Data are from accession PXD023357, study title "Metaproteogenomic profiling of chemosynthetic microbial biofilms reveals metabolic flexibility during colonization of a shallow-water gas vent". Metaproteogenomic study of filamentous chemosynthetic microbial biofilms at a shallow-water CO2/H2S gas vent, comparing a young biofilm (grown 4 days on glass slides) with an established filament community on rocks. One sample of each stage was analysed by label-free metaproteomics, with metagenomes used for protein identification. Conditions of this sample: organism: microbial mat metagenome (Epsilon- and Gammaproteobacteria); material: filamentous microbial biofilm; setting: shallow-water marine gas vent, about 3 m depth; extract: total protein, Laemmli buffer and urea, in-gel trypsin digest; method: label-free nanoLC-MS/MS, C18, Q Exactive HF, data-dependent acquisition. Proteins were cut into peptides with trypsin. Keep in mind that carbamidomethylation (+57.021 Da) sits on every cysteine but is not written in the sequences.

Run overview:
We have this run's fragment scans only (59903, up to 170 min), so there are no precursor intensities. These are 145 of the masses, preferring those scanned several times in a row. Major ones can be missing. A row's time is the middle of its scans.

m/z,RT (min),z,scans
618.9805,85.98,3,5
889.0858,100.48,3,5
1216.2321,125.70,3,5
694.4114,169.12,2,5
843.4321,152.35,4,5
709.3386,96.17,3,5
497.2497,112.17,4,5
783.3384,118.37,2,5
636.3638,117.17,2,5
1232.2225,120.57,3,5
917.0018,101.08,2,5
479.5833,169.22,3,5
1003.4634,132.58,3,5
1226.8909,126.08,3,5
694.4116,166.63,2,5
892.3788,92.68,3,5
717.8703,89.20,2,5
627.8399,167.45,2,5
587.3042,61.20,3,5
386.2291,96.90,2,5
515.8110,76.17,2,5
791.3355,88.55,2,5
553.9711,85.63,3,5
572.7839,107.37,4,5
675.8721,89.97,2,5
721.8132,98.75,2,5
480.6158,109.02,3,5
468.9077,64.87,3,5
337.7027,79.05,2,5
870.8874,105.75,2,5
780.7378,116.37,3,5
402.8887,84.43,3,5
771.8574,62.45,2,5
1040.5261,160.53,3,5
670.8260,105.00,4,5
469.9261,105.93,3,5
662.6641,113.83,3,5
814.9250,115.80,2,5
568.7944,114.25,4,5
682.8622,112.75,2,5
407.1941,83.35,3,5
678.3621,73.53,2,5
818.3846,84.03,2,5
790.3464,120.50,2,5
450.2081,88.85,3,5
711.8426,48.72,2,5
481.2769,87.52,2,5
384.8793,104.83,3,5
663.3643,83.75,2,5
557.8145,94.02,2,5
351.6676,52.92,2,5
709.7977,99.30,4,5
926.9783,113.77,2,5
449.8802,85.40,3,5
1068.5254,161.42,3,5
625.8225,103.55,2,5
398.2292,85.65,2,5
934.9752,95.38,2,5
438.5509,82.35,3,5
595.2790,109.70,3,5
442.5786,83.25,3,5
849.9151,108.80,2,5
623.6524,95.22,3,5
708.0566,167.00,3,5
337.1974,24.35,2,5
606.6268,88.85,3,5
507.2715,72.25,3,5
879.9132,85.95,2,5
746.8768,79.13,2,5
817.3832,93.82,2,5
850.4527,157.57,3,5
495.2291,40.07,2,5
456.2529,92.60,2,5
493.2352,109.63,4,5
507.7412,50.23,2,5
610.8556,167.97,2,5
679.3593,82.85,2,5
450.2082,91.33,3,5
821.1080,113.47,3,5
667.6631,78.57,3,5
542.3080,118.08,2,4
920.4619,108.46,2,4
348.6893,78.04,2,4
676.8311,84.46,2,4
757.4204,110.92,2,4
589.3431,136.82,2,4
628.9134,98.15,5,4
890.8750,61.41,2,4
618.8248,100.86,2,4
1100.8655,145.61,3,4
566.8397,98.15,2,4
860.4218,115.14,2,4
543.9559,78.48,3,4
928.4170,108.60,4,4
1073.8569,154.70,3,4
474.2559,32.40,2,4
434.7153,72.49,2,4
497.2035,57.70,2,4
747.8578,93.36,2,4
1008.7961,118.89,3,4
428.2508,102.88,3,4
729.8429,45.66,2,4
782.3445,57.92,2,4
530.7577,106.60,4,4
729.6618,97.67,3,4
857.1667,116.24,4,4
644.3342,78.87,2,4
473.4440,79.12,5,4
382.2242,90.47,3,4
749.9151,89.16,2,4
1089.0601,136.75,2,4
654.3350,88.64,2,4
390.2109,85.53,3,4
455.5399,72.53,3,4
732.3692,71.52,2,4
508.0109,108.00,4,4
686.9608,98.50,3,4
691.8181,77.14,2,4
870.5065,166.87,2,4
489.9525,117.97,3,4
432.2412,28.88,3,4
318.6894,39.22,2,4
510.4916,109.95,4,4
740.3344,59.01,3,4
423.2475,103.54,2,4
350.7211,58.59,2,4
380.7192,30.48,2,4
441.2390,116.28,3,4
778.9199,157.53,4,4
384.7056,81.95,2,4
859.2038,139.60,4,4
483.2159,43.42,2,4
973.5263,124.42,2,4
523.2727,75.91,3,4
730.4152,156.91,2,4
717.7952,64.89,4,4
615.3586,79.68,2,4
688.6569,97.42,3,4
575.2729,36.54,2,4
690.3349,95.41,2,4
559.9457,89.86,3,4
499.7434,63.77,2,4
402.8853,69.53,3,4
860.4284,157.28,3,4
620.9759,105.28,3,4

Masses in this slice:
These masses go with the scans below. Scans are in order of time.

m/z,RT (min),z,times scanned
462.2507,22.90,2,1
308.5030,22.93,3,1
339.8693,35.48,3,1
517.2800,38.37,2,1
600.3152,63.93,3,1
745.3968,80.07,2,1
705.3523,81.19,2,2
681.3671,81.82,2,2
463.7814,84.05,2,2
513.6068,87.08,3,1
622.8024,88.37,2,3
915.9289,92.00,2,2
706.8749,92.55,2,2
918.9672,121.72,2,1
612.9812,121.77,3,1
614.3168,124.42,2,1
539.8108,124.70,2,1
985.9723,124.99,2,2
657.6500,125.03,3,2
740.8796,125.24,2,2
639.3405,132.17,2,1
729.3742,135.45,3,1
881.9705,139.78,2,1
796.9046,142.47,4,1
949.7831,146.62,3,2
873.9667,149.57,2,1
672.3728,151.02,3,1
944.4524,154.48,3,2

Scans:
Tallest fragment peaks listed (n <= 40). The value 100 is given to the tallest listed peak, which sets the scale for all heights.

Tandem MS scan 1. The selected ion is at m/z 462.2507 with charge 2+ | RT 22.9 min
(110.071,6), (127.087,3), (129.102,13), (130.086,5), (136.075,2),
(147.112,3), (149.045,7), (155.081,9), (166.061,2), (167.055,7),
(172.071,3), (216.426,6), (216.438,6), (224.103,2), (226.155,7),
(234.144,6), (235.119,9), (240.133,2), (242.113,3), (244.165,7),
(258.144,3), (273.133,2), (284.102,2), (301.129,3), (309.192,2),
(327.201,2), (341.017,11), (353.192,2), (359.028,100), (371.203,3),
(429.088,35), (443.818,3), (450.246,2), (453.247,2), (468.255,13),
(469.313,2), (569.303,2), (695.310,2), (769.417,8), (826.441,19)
Peptide matches:
#1 PGSITPHSK	firm, 99%
Matched peaks:
110.071 → imm. H
127.087 → a2
129.102 → y1-H2O
130.086 → y1-NH3
147.112 → y1
155.081 → b2
224.103 → b3-H2O
234.144 → y2
240.133 → int(GSI-H2O)
242.113 → b3
258.144 → int(GSI)
353.192 → y3-H2O
371.203 → y3
450.246 → y4-H2O
453.247 → p-H2O++
468.255 → y4
569.303 → y5
769.417 → y7
826.441 → y8

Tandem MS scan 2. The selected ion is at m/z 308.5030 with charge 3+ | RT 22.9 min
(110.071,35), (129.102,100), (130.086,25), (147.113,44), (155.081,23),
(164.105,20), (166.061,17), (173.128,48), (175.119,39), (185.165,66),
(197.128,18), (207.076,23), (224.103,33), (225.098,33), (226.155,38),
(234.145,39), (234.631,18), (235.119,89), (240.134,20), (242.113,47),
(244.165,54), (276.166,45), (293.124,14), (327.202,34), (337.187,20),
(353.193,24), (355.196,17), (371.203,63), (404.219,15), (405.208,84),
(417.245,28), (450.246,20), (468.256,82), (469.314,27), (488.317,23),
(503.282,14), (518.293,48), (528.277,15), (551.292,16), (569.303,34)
Same neutral mass as scan 1, in a different charge state and at about the same time. The peaks in common include scan 1's b2, b3, y1, y2, y3, y4 and y5.
Peptide matches:
#1 PGSITPHSK	firm, 99%
Matched peaks:
110.071 → imm. H
129.102 → y1-H2O
130.086 → y1-NH3
147.113 → y1
155.081 → b2
224.103 → b3-H2O
225.098 → int(HS)
234.145 → y2
234.631 → y4++
235.119 → int(PH)
242.113 → b3
327.202 → a4
337.187 → b4-H2O
353.193 → y3-H2O
355.196 → b4
371.203 → y3
405.208 → y8-NH3++
450.246 → y4-H2O
468.256 → y4
551.292 → y5-H2O
569.303 → y5

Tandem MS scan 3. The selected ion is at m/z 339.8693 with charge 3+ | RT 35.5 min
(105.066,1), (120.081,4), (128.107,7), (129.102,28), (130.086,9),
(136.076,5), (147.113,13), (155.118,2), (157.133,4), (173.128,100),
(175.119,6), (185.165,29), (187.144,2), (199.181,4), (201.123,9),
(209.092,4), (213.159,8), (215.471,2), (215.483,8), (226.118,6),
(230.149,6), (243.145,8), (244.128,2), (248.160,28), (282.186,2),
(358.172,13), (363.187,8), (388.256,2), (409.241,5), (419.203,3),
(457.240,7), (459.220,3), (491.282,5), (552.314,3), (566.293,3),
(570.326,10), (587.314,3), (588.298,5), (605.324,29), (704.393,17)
Peptide matches:
#1 SILVNKDTK	firm, 99%
Matched peaks:
129.102 → y1-H2O
130.086 → y1-NH3
147.113 → y1
173.128 → a2
185.165 → int(LV-CO)
201.123 → b2
213.159 → int(LV)
230.149 → y2-H2O
243.145 → int(NK)
244.128 → int(KD)
248.160 → y2
358.172 → int(NKD)
363.187 → y3
409.241 → y7++
457.240 → int(VNKD)
459.220 → int(NKDT)
491.282 → y4
587.314 → y5-H2O
588.298 → y5-NH3
605.324 → y5
704.393 → y6

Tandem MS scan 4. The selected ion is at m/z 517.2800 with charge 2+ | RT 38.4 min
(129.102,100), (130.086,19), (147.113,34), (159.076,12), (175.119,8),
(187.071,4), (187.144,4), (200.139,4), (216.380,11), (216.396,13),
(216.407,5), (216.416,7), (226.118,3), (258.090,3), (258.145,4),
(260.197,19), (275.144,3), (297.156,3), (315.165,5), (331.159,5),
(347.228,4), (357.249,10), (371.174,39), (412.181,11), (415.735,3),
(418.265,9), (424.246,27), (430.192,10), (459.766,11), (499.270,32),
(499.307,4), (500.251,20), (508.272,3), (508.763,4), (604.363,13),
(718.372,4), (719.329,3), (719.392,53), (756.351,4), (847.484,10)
Peptide matches:
#1 DAKDSIGSLK	good, 95%
Matched peaks:
129.102 → y1-H2O
130.086 → y1-NH3
147.113 → y1
159.076 → a2
187.071 → b2
200.139 → int(AK)
258.145 → int(SIG)
260.197 → y2
297.156 → b3-H2O
315.165 → b3
331.159 → int(KDS)
347.228 → y3
412.181 → b4-H2O
415.735 → y8-NH3++
424.246 → y8++
430.192 → b4
459.766 → y9++
508.272 → p-H2O++
508.763 → p-NH3++
604.363 → y6
719.392 → y7
756.351 → b8-H2O
847.484 → y8

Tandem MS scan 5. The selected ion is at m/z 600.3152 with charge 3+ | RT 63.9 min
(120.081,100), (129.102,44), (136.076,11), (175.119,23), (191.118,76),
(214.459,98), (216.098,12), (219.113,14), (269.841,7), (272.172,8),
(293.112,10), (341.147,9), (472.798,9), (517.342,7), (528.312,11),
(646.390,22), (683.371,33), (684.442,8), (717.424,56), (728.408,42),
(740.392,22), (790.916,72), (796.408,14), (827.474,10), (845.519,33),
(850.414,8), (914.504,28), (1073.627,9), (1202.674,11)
Peptide matches:
#1 AFTNYEEVKAETIKR	firm, 99%
Matched peaks:
120.081 → imm. F
136.076 → imm. Y
175.119 → y1
191.118 → a2
216.098 → int(TN)
219.113 → b2
293.112 → int(YE)
472.798 → y8++
517.342 → y4
528.312 → y9-H2O++
646.390 → y5
683.371 → y11++
717.424 → y6
740.392 → y12++
790.916 → y13++
845.519 → y7
1073.627 → y9
1202.674 → y10

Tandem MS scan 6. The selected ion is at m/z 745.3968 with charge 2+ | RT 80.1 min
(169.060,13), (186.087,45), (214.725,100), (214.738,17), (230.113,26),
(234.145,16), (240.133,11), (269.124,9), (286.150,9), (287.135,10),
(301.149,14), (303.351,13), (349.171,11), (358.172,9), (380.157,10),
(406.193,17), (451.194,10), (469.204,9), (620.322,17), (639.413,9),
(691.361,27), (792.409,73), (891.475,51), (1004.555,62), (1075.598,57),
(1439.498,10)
Peptide matches: unknown

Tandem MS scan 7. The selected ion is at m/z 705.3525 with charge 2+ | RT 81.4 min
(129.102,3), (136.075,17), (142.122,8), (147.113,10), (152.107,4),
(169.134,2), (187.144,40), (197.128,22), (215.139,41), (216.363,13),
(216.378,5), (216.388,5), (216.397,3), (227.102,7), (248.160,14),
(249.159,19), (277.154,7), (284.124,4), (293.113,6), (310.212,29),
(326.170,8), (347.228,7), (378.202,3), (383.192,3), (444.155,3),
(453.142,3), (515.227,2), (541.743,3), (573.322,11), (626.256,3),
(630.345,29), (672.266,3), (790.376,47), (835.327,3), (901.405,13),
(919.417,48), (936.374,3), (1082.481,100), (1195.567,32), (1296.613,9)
Peptide matches:
#1 LTIYECGPEVTK	firm, 99%
Matched peaks:
129.102 → y1-H2O
136.075 → imm. Y
147.113 → y1
187.144 → a2
197.128 → b2-H2O
215.139 → b2
227.102 → int(PE)
248.160 → y2
249.159 → int(IY-CO)
277.154 → int(IY)
284.124 → int(GPE)
293.113 → int(YE)
310.212 → b3-H2O
326.170 → int(PEV)
347.228 → y3
378.202 → int(TIY)
383.192 → int(GPEV)
444.155 → int(ECGP)
453.142 → int(YEC)
541.743 → y9++
573.322 → y5
630.345 → y6
790.376 → y7
901.405 → y8-H2O
919.417 → y8
1082.481 → y9
1195.567 → y10
1296.613 → y11

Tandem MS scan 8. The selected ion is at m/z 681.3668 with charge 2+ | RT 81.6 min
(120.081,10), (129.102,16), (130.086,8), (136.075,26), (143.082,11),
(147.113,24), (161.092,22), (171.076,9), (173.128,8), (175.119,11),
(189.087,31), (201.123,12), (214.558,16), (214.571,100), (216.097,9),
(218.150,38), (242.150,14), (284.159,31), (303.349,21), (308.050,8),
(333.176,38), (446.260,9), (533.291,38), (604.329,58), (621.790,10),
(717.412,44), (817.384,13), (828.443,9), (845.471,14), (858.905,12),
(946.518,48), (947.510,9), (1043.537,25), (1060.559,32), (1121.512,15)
Peptide matches:
#1 TSLNTQIASIDAK	firm, 99%
Matched peaks:
129.102 → y1-H2O
130.086 → y1-NH3
147.113 → y1
161.092 → a2
171.076 → b2-H2O
189.087 → b2
201.123 → y2-NH3
216.097 → int(NT)
218.150 → y2
242.150 → int(QI)
284.159 → b3-H2O
333.176 → y3
446.260 → y4
533.291 → y5
604.329 → y6
717.412 → y7
828.443 → y8-NH3
845.471 → y8
946.518 → y9
1043.537 → y10-NH3
1060.559 → y10

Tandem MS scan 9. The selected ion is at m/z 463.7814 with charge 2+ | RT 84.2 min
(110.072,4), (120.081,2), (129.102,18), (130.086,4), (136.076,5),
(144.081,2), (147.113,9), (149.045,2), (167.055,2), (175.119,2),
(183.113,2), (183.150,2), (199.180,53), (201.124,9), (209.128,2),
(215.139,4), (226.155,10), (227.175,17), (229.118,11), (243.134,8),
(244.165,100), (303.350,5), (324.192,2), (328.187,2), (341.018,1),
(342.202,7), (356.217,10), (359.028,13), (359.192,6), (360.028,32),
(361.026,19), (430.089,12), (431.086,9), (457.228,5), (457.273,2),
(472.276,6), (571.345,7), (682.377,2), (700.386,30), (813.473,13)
Peptide matches:
#1 ILEVIDPK	firm, 99%
Matched peaks:
129.102 → y1-H2O
130.086 → y1-NH3
147.113 → y1
199.180 → a2
201.124 → int(EV-CO)
215.139 → int(LE-CO)
226.155 → y2-H2O
227.175 → b2
229.118 → int(EV)
243.134 → int(LE)
244.165 → y2
324.192 → int(LEV-H2O)
328.187 → int(VID)
342.202 → int(LEV)
356.217 → b3
359.192 → y3
457.228 → int(EVID)
472.276 → y4
571.345 → y5
682.377 → y6-H2O
700.386 → y6
813.473 → y7

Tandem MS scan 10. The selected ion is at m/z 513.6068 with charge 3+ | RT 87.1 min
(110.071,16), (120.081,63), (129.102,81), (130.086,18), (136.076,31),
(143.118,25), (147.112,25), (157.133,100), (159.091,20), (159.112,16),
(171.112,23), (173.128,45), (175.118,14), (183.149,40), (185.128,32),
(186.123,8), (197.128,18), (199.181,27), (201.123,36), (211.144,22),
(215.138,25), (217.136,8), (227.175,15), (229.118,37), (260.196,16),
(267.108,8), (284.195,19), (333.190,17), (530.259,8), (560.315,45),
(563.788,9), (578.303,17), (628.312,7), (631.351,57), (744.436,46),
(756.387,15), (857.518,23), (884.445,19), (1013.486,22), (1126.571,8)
Peptide matches:
#1 ALVELENTE[+14.0157]HELK	speculative, 25%
#2 ALVELENTEHE[+14.0157]LK	speculative, 25%
#3 ALVELE[+14.0157]NTEHELK	speculative, 20%
Matched peaks under the best match:
110.071 → imm. H
129.102 → y1-H2O
130.086 → y1-NH3
147.112 → y1
157.133 → a2
185.128 → b2
260.196 → y2
284.195 → b3
563.788 → y9++
628.312 → y10++
884.445 → y7
1013.486 → y8
1126.571 → y9

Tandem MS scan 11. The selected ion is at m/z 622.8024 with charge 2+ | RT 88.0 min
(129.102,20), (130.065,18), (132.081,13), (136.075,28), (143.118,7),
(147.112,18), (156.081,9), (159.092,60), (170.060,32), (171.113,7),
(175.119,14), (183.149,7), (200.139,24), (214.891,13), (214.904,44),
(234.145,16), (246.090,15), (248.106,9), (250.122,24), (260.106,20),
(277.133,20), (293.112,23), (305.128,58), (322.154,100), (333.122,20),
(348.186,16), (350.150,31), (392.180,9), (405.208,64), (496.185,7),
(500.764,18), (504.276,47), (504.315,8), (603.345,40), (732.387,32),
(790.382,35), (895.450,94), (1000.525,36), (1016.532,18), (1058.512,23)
Peptide matches:
#1 WYYEVVGNSK	firm, 99%
Matched peaks:
129.102 → y1-H2O
136.075 → imm. Y
147.112 → y1
159.092 → imm. W
234.145 → y2
293.112 → int(YE)
322.154 → a2
348.186 → y3
350.150 → b2
392.180 → int(YEV)
405.208 → y4
504.276 → y5
603.345 → y6
732.387 → y7
895.450 → y8
1058.512 → y9

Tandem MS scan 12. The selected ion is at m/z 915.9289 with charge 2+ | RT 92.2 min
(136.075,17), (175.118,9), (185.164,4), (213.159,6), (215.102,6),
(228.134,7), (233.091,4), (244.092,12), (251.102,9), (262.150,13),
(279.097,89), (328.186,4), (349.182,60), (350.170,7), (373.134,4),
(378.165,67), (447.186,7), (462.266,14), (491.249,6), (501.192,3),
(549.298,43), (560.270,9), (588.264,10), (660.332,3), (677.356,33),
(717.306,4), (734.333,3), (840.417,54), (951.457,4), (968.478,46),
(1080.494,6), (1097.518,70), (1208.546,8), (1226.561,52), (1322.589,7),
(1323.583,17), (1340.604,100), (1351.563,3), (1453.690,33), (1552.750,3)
Peptide matches:
#1 YDVLNEEQYQSISSR	firm, 99%
Matched peaks:
136.075 → imm. Y
175.118 → y1
185.164 → int(VL-CO)
213.159 → int(VL)
215.102 → int(DV)
228.134 → int(LN)
244.092 → int(NE)
251.102 → a2
262.150 → y2
279.097 → b2
328.186 → int(DVL)
349.182 → y3
350.170 → a3
373.134 → int(NEE)
378.165 → b3
462.266 → y4
491.249 → b4
501.192 → int(NEEQ)
549.298 → y5
588.264 → b5-NH3
660.332 → y6-NH3
677.356 → y6
717.306 → b6-NH3
734.333 → b6
840.417 → y7
951.457 → y8-NH3
968.478 → y8
1080.494 → y9-NH3
1097.518 → y9
1208.546 → y10-H2O
1226.561 → y10
1322.589 → y11-H2O
1323.583 → y11-NH3
1340.604 → y11
1453.690 → y12
1552.750 → y13

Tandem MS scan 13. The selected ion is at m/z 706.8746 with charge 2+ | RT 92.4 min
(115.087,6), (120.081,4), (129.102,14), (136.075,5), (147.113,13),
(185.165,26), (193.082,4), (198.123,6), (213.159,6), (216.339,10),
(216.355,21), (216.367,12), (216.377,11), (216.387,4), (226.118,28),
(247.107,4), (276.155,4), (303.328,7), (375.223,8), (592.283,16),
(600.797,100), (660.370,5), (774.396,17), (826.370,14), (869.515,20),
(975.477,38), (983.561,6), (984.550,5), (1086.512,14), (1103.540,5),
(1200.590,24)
Peptide matches:
#1 IVPQGEEWVVEK	firm, 99%
Matched peaks:
129.102 → y1-H2O
147.113 → y1
185.165 → a2
198.123 → int(PQ-CO)
213.159 → b2
226.118 → int(PQ)
276.155 → y2
375.223 → y3
592.283 → y10-NH3++
600.797 → y10++
660.370 → y5
975.477 → y8
1086.512 → y9-NH3
1103.540 → y9
1200.590 → y10

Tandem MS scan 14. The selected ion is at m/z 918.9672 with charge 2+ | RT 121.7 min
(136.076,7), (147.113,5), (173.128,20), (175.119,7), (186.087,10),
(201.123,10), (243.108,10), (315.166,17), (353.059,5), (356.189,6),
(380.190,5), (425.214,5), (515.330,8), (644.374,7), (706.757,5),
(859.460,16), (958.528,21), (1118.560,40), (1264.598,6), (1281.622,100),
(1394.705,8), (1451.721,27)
Peptide matches:
#1 TVNAGIYCVNTELLNR	firm, 99%
Matched peaks:
136.076 → imm. Y
173.128 → a2
175.119 → y1
186.087 → int(NA)
201.123 → b2
243.108 → int(NAG)
315.166 → b3
356.189 → int(NAGI)
425.214 → b5-H2O
515.330 → y4
644.374 → y5
859.460 → y7
958.528 → y8
1118.560 → y9
1264.598 → y10-NH3
1281.622 → y10
1394.705 → y11
1451.721 → y12

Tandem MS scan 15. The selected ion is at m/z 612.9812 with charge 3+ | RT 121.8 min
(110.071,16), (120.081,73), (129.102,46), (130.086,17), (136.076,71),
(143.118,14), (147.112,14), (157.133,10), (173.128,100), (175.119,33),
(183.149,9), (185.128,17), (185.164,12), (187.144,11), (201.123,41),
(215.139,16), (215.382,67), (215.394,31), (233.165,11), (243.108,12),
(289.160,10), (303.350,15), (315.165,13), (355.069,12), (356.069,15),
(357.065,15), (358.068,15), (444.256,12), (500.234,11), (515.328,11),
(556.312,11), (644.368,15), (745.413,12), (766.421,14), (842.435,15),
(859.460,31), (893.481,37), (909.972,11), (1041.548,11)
The same neutral mass as scan 14, in a different charge state and at about the same time. Shared peaks include that scan's b2, b3, y1, y4, y5 and y7.
Peptide matches:
#1 TVNAGIYCVNTELLNR	firm, 99%
Matched peaks:
136.076 → imm. Y
173.128 → a2
175.119 → y1
201.123 → b2
243.108 → int(NAG)
289.160 → y2
315.165 → b3
515.328 → y4
556.312 → b6
644.368 → y5
745.413 → y6
842.435 → y7-NH3
859.460 → y7

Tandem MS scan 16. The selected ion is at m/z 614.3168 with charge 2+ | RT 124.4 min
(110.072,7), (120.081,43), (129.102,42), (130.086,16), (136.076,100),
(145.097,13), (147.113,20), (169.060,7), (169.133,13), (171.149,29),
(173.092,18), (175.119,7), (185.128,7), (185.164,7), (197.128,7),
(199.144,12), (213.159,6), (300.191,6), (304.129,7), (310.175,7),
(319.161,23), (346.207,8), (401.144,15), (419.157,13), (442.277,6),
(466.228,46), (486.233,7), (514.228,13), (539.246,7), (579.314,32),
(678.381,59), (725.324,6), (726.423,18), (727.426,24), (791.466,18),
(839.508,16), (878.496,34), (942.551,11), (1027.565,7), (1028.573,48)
Peptide matches:
#1 EGYSIVIFGDK	firm, 99%
Matched peaks:
120.081 → imm. F
129.102 → y1-H2O
130.086 → y1-NH3
136.076 → imm. Y
147.113 → y1
169.060 → b2-H2O
185.164 → int(IV-CO)
213.159 → int(IV)
300.191 → int(SIV)
319.161 → y3
419.157 → b4-H2O
466.228 → y4
579.314 → y5
678.381 → y6
791.466 → y7
878.496 → y8

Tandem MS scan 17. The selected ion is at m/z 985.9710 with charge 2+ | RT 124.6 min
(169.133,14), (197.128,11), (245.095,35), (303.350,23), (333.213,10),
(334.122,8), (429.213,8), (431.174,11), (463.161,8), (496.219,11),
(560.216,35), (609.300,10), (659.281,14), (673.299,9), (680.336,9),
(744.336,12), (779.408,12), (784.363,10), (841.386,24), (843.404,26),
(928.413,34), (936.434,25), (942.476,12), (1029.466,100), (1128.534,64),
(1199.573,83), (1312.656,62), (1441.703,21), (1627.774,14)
Peptide matches:
#1 VPM[+15.9949]WELAVTSGCQYSVK	firm, 99%
Matched peaks:
169.133 → a2
197.128 → b2
245.095 → int(PM[+15.9949])
333.213 → y3
334.122 → int(M[+15.9949]W)
429.213 → int(WEL)
431.174 → int(PM[+15.9949]W)
463.161 → int(M[+15.9949]WE)
560.216 → int(PM[+15.9949]WE)
659.281 → b5
673.299 → int(PM[+15.9949]WEL)
744.336 → int(PM[+15.9949]WELA)
779.408 → b7-CH4SO
784.363 → y6
841.386 → y7
843.404 → b7
928.413 → y8
936.434 → y16++
942.476 → b8
1029.466 → y9
1128.534 → y10
1199.573 → y11
1312.656 → y12
1441.703 → y13
1627.774 → y14

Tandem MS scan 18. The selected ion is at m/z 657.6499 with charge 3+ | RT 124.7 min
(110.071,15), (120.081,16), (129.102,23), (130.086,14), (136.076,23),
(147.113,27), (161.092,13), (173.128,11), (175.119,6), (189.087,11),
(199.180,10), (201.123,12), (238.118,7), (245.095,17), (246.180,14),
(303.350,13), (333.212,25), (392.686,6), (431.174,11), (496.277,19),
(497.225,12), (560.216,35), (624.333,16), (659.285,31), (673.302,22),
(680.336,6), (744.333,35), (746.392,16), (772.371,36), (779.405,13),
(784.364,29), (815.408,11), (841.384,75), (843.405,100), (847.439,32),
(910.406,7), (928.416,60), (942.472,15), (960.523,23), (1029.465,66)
Same neutral mass as scan 17, in a different charge state and at about the same time. Recurring here: scan 17's b5, b7, b8, y3, y6, y7, y8 and y9.
Peptide matches:
#1 VPM[+15.9949]WELAVTSGCQYSVK	firm, 99%
Matched peaks:
129.102 → y1-H2O
130.086 → y1-NH3
136.076 → imm. Y
147.113 → y1
161.092 → int(TS-CO)
173.128 → int(VT-CO)
189.087 → int(TS)
201.123 → int(VT)
245.095 → int(PM[+15.9949])
246.180 → y2
333.212 → y3
392.686 → y6++
431.174 → int(PM[+15.9949]W)
496.277 → y4
560.216 → int(PM[+15.9949]WE)
624.333 → y5
659.285 → b5
673.302 → int(PM[+15.9949]WEL)
744.333 → int(PM[+15.9949]WELA)
772.371 → b6
779.405 → b7-CH4SO
784.364 → y6
815.408 → a7
841.384 → y7
843.405 → b7
910.406 → y8-H2O
928.416 → y8
942.472 → b8
1029.465 → y9

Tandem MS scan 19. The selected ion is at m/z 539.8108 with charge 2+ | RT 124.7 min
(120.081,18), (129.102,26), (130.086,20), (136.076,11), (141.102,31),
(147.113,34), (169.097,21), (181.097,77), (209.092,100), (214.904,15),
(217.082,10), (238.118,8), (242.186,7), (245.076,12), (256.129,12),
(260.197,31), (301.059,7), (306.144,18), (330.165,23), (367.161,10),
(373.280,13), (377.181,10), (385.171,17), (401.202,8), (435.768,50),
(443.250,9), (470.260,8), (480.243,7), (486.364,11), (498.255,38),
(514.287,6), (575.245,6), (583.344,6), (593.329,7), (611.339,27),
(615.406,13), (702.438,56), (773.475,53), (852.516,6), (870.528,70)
Peptide matches:
#1 [-17.0265]-QPPASELILK	firm, 99%
Matched peaks:
129.102 → y1-H2O
130.086 → y1-NH3
141.102 → int(PA-CO)
147.113 → y1
169.097 → int(PA)
181.097 → a2
209.092 → b2
217.082 → int(SE)
238.118 → int(PAS-H2O)
242.186 → y2-H2O
256.129 → int(PAS)
260.197 → y2
306.144 → b3
330.165 → int(SEL)
373.280 → y3
377.181 → b4
385.171 → int(PASE)
401.202 → int(ASEL)
435.768 → y8++
443.250 → int(SELI)
486.364 → y4
498.255 → int(PASEL)
575.245 → b6-H2O
611.339 → int(PASELI)
615.406 → y5
702.438 → y6
773.475 → y7
852.516 → y8-H2O
870.528 → y8

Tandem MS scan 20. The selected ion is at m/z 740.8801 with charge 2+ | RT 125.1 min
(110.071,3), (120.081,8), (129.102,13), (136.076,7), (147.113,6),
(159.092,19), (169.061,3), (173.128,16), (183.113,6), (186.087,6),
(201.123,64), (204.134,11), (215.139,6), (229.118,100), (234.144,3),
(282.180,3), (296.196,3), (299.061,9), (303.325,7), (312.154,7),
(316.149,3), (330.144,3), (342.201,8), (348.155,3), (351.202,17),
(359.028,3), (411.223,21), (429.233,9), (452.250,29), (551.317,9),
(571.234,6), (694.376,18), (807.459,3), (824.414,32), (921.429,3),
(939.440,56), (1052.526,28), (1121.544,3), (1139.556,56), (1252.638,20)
Peptide matches:
#1 VEISIDGSEVTFGK	firm, 99%
Matched peaks:
120.081 → imm. F
129.102 → y1-H2O
147.113 → y1
201.123 → a2
204.134 → y2
229.118 → b2
316.149 → int(SID)
342.201 → b3
351.202 → y3
411.223 → b4-H2O
429.233 → b4
452.250 → y4
551.317 → y5
824.414 → y8
921.429 → y9-H2O
939.440 → y9
1052.526 → y10
1121.544 → y11-H2O
1139.556 → y11
1252.638 → y12

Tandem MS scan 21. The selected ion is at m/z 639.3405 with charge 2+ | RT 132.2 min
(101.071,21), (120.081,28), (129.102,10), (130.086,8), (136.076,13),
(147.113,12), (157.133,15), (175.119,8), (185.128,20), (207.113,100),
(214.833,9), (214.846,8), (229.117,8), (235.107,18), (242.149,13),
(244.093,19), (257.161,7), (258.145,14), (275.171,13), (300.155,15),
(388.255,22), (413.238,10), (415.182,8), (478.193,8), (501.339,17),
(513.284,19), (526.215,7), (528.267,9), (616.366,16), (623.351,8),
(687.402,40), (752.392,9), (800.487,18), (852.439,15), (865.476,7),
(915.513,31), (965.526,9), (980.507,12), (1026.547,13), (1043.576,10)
Peptide matches:
#1 SFQDIADILQK	firm, 99%
Matched peaks:
101.071 → imm. Q
120.081 → imm. F
129.102 → y1-H2O
130.086 → y1-NH3
147.113 → y1
207.113 → a2
229.117 → int(DI)
235.107 → b2
242.149 → int(LQ)
244.093 → int(QD)
257.161 → y2-H2O
258.145 → y2-NH3
275.171 → y2
300.155 → int(DIA)
388.255 → y3
415.182 → int(DIAD)
478.193 → b4
501.339 → y4
513.284 → y9-H2O++
616.366 → y5
687.402 → y6
800.487 → y7
915.513 → y8
1026.547 → y9-NH3
1043.576 → y9
Likely also present: LALDIEIATYR, 2+, precursor 639.36. Ions: y1 175.119, b2 185.128, b4 413.238, y5 623.351, y6 752.392, y7 865.476, y8 980.507

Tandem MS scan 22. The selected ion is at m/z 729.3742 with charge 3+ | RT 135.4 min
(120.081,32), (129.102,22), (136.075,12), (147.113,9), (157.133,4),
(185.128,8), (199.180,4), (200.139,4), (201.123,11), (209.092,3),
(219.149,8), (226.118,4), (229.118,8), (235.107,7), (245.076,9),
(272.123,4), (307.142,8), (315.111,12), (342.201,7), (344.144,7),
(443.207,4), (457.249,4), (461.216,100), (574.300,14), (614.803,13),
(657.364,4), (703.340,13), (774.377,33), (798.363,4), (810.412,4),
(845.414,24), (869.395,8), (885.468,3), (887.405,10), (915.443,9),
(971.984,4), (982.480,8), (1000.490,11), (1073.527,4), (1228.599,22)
Peptide matches: no confident match

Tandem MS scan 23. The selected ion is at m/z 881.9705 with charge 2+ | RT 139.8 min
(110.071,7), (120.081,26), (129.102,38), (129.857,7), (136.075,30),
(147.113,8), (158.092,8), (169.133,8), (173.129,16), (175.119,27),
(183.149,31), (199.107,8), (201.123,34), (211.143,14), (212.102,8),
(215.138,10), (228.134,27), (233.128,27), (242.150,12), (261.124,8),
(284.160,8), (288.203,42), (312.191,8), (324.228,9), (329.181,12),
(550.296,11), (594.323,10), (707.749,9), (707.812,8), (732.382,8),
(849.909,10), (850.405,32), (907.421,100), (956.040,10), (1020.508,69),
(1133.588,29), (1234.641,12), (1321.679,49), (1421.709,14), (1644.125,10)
Peptide matches:
#1 LSLQSTLLGANDFDLR	firm, 99%
Matched peaks:
120.081 → imm. F
158.092 → y1-NH3
173.129 → a2
175.119 → y1
201.123 → b2
215.138 → int(TL)
242.150 → int(LQ)
288.203 → y2
329.181 → int(SLQ)
550.296 → y4
850.405 → y7
907.421 → y8
1020.508 → y9
1133.588 → y10
1234.641 → y11
1321.679 → y12

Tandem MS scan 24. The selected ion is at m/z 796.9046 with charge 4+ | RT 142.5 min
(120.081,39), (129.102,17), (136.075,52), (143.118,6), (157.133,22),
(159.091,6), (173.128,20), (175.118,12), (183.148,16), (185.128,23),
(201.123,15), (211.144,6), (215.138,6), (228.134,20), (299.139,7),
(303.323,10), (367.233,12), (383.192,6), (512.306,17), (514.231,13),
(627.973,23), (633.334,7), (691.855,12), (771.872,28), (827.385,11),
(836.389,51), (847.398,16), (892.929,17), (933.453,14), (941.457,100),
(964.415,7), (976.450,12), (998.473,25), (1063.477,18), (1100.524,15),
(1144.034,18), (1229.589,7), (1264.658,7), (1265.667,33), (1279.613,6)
Peptide matches: unassigned

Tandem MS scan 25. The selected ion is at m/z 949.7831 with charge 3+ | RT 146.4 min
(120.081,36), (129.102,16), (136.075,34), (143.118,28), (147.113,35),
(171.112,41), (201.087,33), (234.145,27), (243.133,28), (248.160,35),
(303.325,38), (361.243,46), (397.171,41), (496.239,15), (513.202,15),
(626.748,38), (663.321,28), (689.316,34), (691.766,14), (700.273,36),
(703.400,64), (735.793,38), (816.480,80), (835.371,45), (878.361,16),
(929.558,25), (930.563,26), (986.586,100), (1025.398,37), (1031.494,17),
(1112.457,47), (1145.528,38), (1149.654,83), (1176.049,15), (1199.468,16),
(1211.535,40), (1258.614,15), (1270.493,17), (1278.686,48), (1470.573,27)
Peptide matches:
#1 DTERDNFM[+15.9949]SSAEAVEYGLIDQVLTK	firm, 99%
Matched peaks:
120.081 → imm. F
129.102 → y1-H2O
136.075 → imm. Y
143.118 → int(AV-CO)
147.113 → y1
171.112 → int(AV)
201.087 → int(AE)
248.160 → y2
361.243 → y3
513.202 → b8++
626.748 → b11-H2O++
691.766 → b12-NH3++
700.273 → b12++
703.400 → y6
735.793 → b13++
816.480 → y7
878.361 → b7
929.558 → y8
930.563 → y8 isotope
986.586 → y9
1025.398 → b8
1149.654 → y10
1199.468 → b10
1270.493 → b11
1278.686 → y11
1470.573 → b13

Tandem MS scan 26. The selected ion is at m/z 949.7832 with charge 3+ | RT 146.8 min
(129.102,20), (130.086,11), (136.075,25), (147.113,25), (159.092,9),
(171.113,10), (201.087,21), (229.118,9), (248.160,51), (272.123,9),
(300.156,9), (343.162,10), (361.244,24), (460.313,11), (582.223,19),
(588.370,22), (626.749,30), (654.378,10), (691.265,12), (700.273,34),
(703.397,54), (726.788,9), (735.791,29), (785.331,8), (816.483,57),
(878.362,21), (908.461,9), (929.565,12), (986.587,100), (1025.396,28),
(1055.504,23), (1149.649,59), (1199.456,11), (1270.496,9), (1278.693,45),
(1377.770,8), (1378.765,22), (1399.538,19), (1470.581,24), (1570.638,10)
Same precursor as scan 25 and at about the same time. Recurring here: scan 25's y2, y3, y6, y7, y8, y9, y10 and y11.
Peptide matches:
#1 DTERDNFM[+15.9949]SSAEAVEYGLIDQVLTK	firm, 99%
Matched peaks:
129.102 → y1-H2O
130.086 → y1-NH3
136.075 → imm. Y
147.113 → y1
171.113 → int(AV)
201.087 → int(AE)
229.118 → int(VE)
248.160 → y2
272.123 → int(AEA)
300.156 → int(EAV)
343.162 → int(DQV)
361.244 → y3
460.313 → y4
588.370 → y5
626.749 → b11-H2O++
691.265 → b12-H2O++
700.273 → b12++
703.397 → y6
726.788 → b13-H2O++
735.791 → b13++
785.331 → b14++
816.483 → y7
878.362 → b7
929.565 → y8
986.587 → y9
1025.396 → b8
1149.649 → y10
1199.456 → b10
1270.496 → b11
1278.693 → y11
1377.770 → y12
1399.538 → b12
1470.581 → b13

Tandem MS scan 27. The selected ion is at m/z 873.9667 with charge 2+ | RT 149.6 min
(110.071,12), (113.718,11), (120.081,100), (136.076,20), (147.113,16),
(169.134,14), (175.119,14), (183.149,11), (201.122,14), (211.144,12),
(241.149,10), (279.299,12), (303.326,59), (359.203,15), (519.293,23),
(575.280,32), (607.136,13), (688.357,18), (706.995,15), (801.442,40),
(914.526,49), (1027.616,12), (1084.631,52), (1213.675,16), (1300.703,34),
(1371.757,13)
Peptide matches:
#1 LDFASEGLLLLTDSPR	firm, 99%
Matched peaks:
120.081 → imm. F
175.119 → y1
201.122 → a2
359.203 → y3
575.280 → y5
688.357 → y6
801.442 → y7
914.526 → y8
1027.616 → y9
1084.631 → y10
1213.675 → y11
1300.703 → y12
1371.757 → y13

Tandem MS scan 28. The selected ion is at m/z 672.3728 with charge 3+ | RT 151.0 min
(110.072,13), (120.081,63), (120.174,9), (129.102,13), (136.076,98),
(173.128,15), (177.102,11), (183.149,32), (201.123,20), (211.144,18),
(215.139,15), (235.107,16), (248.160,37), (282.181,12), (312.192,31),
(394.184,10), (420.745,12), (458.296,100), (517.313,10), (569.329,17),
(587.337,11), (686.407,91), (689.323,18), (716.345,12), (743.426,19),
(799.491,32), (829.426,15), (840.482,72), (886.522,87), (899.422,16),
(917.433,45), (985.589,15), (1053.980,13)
Peptide matches: no peptide assigned

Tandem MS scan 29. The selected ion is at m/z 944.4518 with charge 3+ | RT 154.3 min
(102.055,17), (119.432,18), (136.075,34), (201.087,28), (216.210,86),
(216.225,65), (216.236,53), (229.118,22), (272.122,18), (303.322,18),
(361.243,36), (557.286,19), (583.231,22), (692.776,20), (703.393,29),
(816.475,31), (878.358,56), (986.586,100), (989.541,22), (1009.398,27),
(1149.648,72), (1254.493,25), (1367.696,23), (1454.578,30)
Compared with scan 25, this peptide measures about 15.99 Da lighter. Recurring here: that scan's b7, y3, y6, y7, y9 and y10. Shifted by that mass: that scan's b8 to 1009.398, b11 to 1254.493, b13 to 1454.578.
Peptide matches:
#1 DTERDNFMSSAEAVEYGLIDQVLTK	good, 90%
Matched peaks:
102.055 → imm. E
136.075 → imm. Y
201.087 → int(AE)
229.118 → int(VE)
272.122 → int(AEA)
361.243 → y3
583.231 → b10-H2O++
703.393 → y6
816.475 → y7
878.358 → b7
986.586 → y9
1009.398 → b8
1149.648 → y10
1254.493 → b11
1454.578 → b13

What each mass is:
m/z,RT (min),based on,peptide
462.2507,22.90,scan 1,PGSITPHSK
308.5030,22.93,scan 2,PGSITPHSK
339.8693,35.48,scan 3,SILVNKDTK
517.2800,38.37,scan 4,DAKDSIGSLK
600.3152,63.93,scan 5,AFTNYEEVKAETIKR
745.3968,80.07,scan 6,unlabelled
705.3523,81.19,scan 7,LTIYECGPEVTK
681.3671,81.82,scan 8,TSLNTQIASIDAK
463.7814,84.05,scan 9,ILEVIDPK
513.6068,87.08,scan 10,ALVELENTE[+14.0157]HELK (only a guess)
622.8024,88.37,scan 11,WYYEVVGNSK
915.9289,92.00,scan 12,YDVLNEEQYQSISSR
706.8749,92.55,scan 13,IVPQGEEWVVEK
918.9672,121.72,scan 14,TVNAGIYCVNTELLNR
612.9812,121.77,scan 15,TVNAGIYCVNTELLNR
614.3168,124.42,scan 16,EGYSIVIFGDK
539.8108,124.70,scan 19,[-17.0265]-QPPASELILK
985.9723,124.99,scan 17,VPM[+15.9949]WELAVTSGCQYSVK
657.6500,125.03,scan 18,VPM[+15.9949]WELAVTSGCQYSVK
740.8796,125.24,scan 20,VEISIDGSEVTFGK
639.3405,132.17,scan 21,SFQDIADILQK
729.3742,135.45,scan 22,unlabelled
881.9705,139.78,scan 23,LSLQSTLLGANDFDLR
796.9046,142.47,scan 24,unlabelled
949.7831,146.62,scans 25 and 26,DTERDNFM[+15.9949]SSAEAVEYGLIDQVLTK
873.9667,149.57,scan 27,LDFASEGLLLLTDSPR
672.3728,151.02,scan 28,unlabelled
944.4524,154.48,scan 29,DTERDNFMSSAEAVEYGLIDQVLTK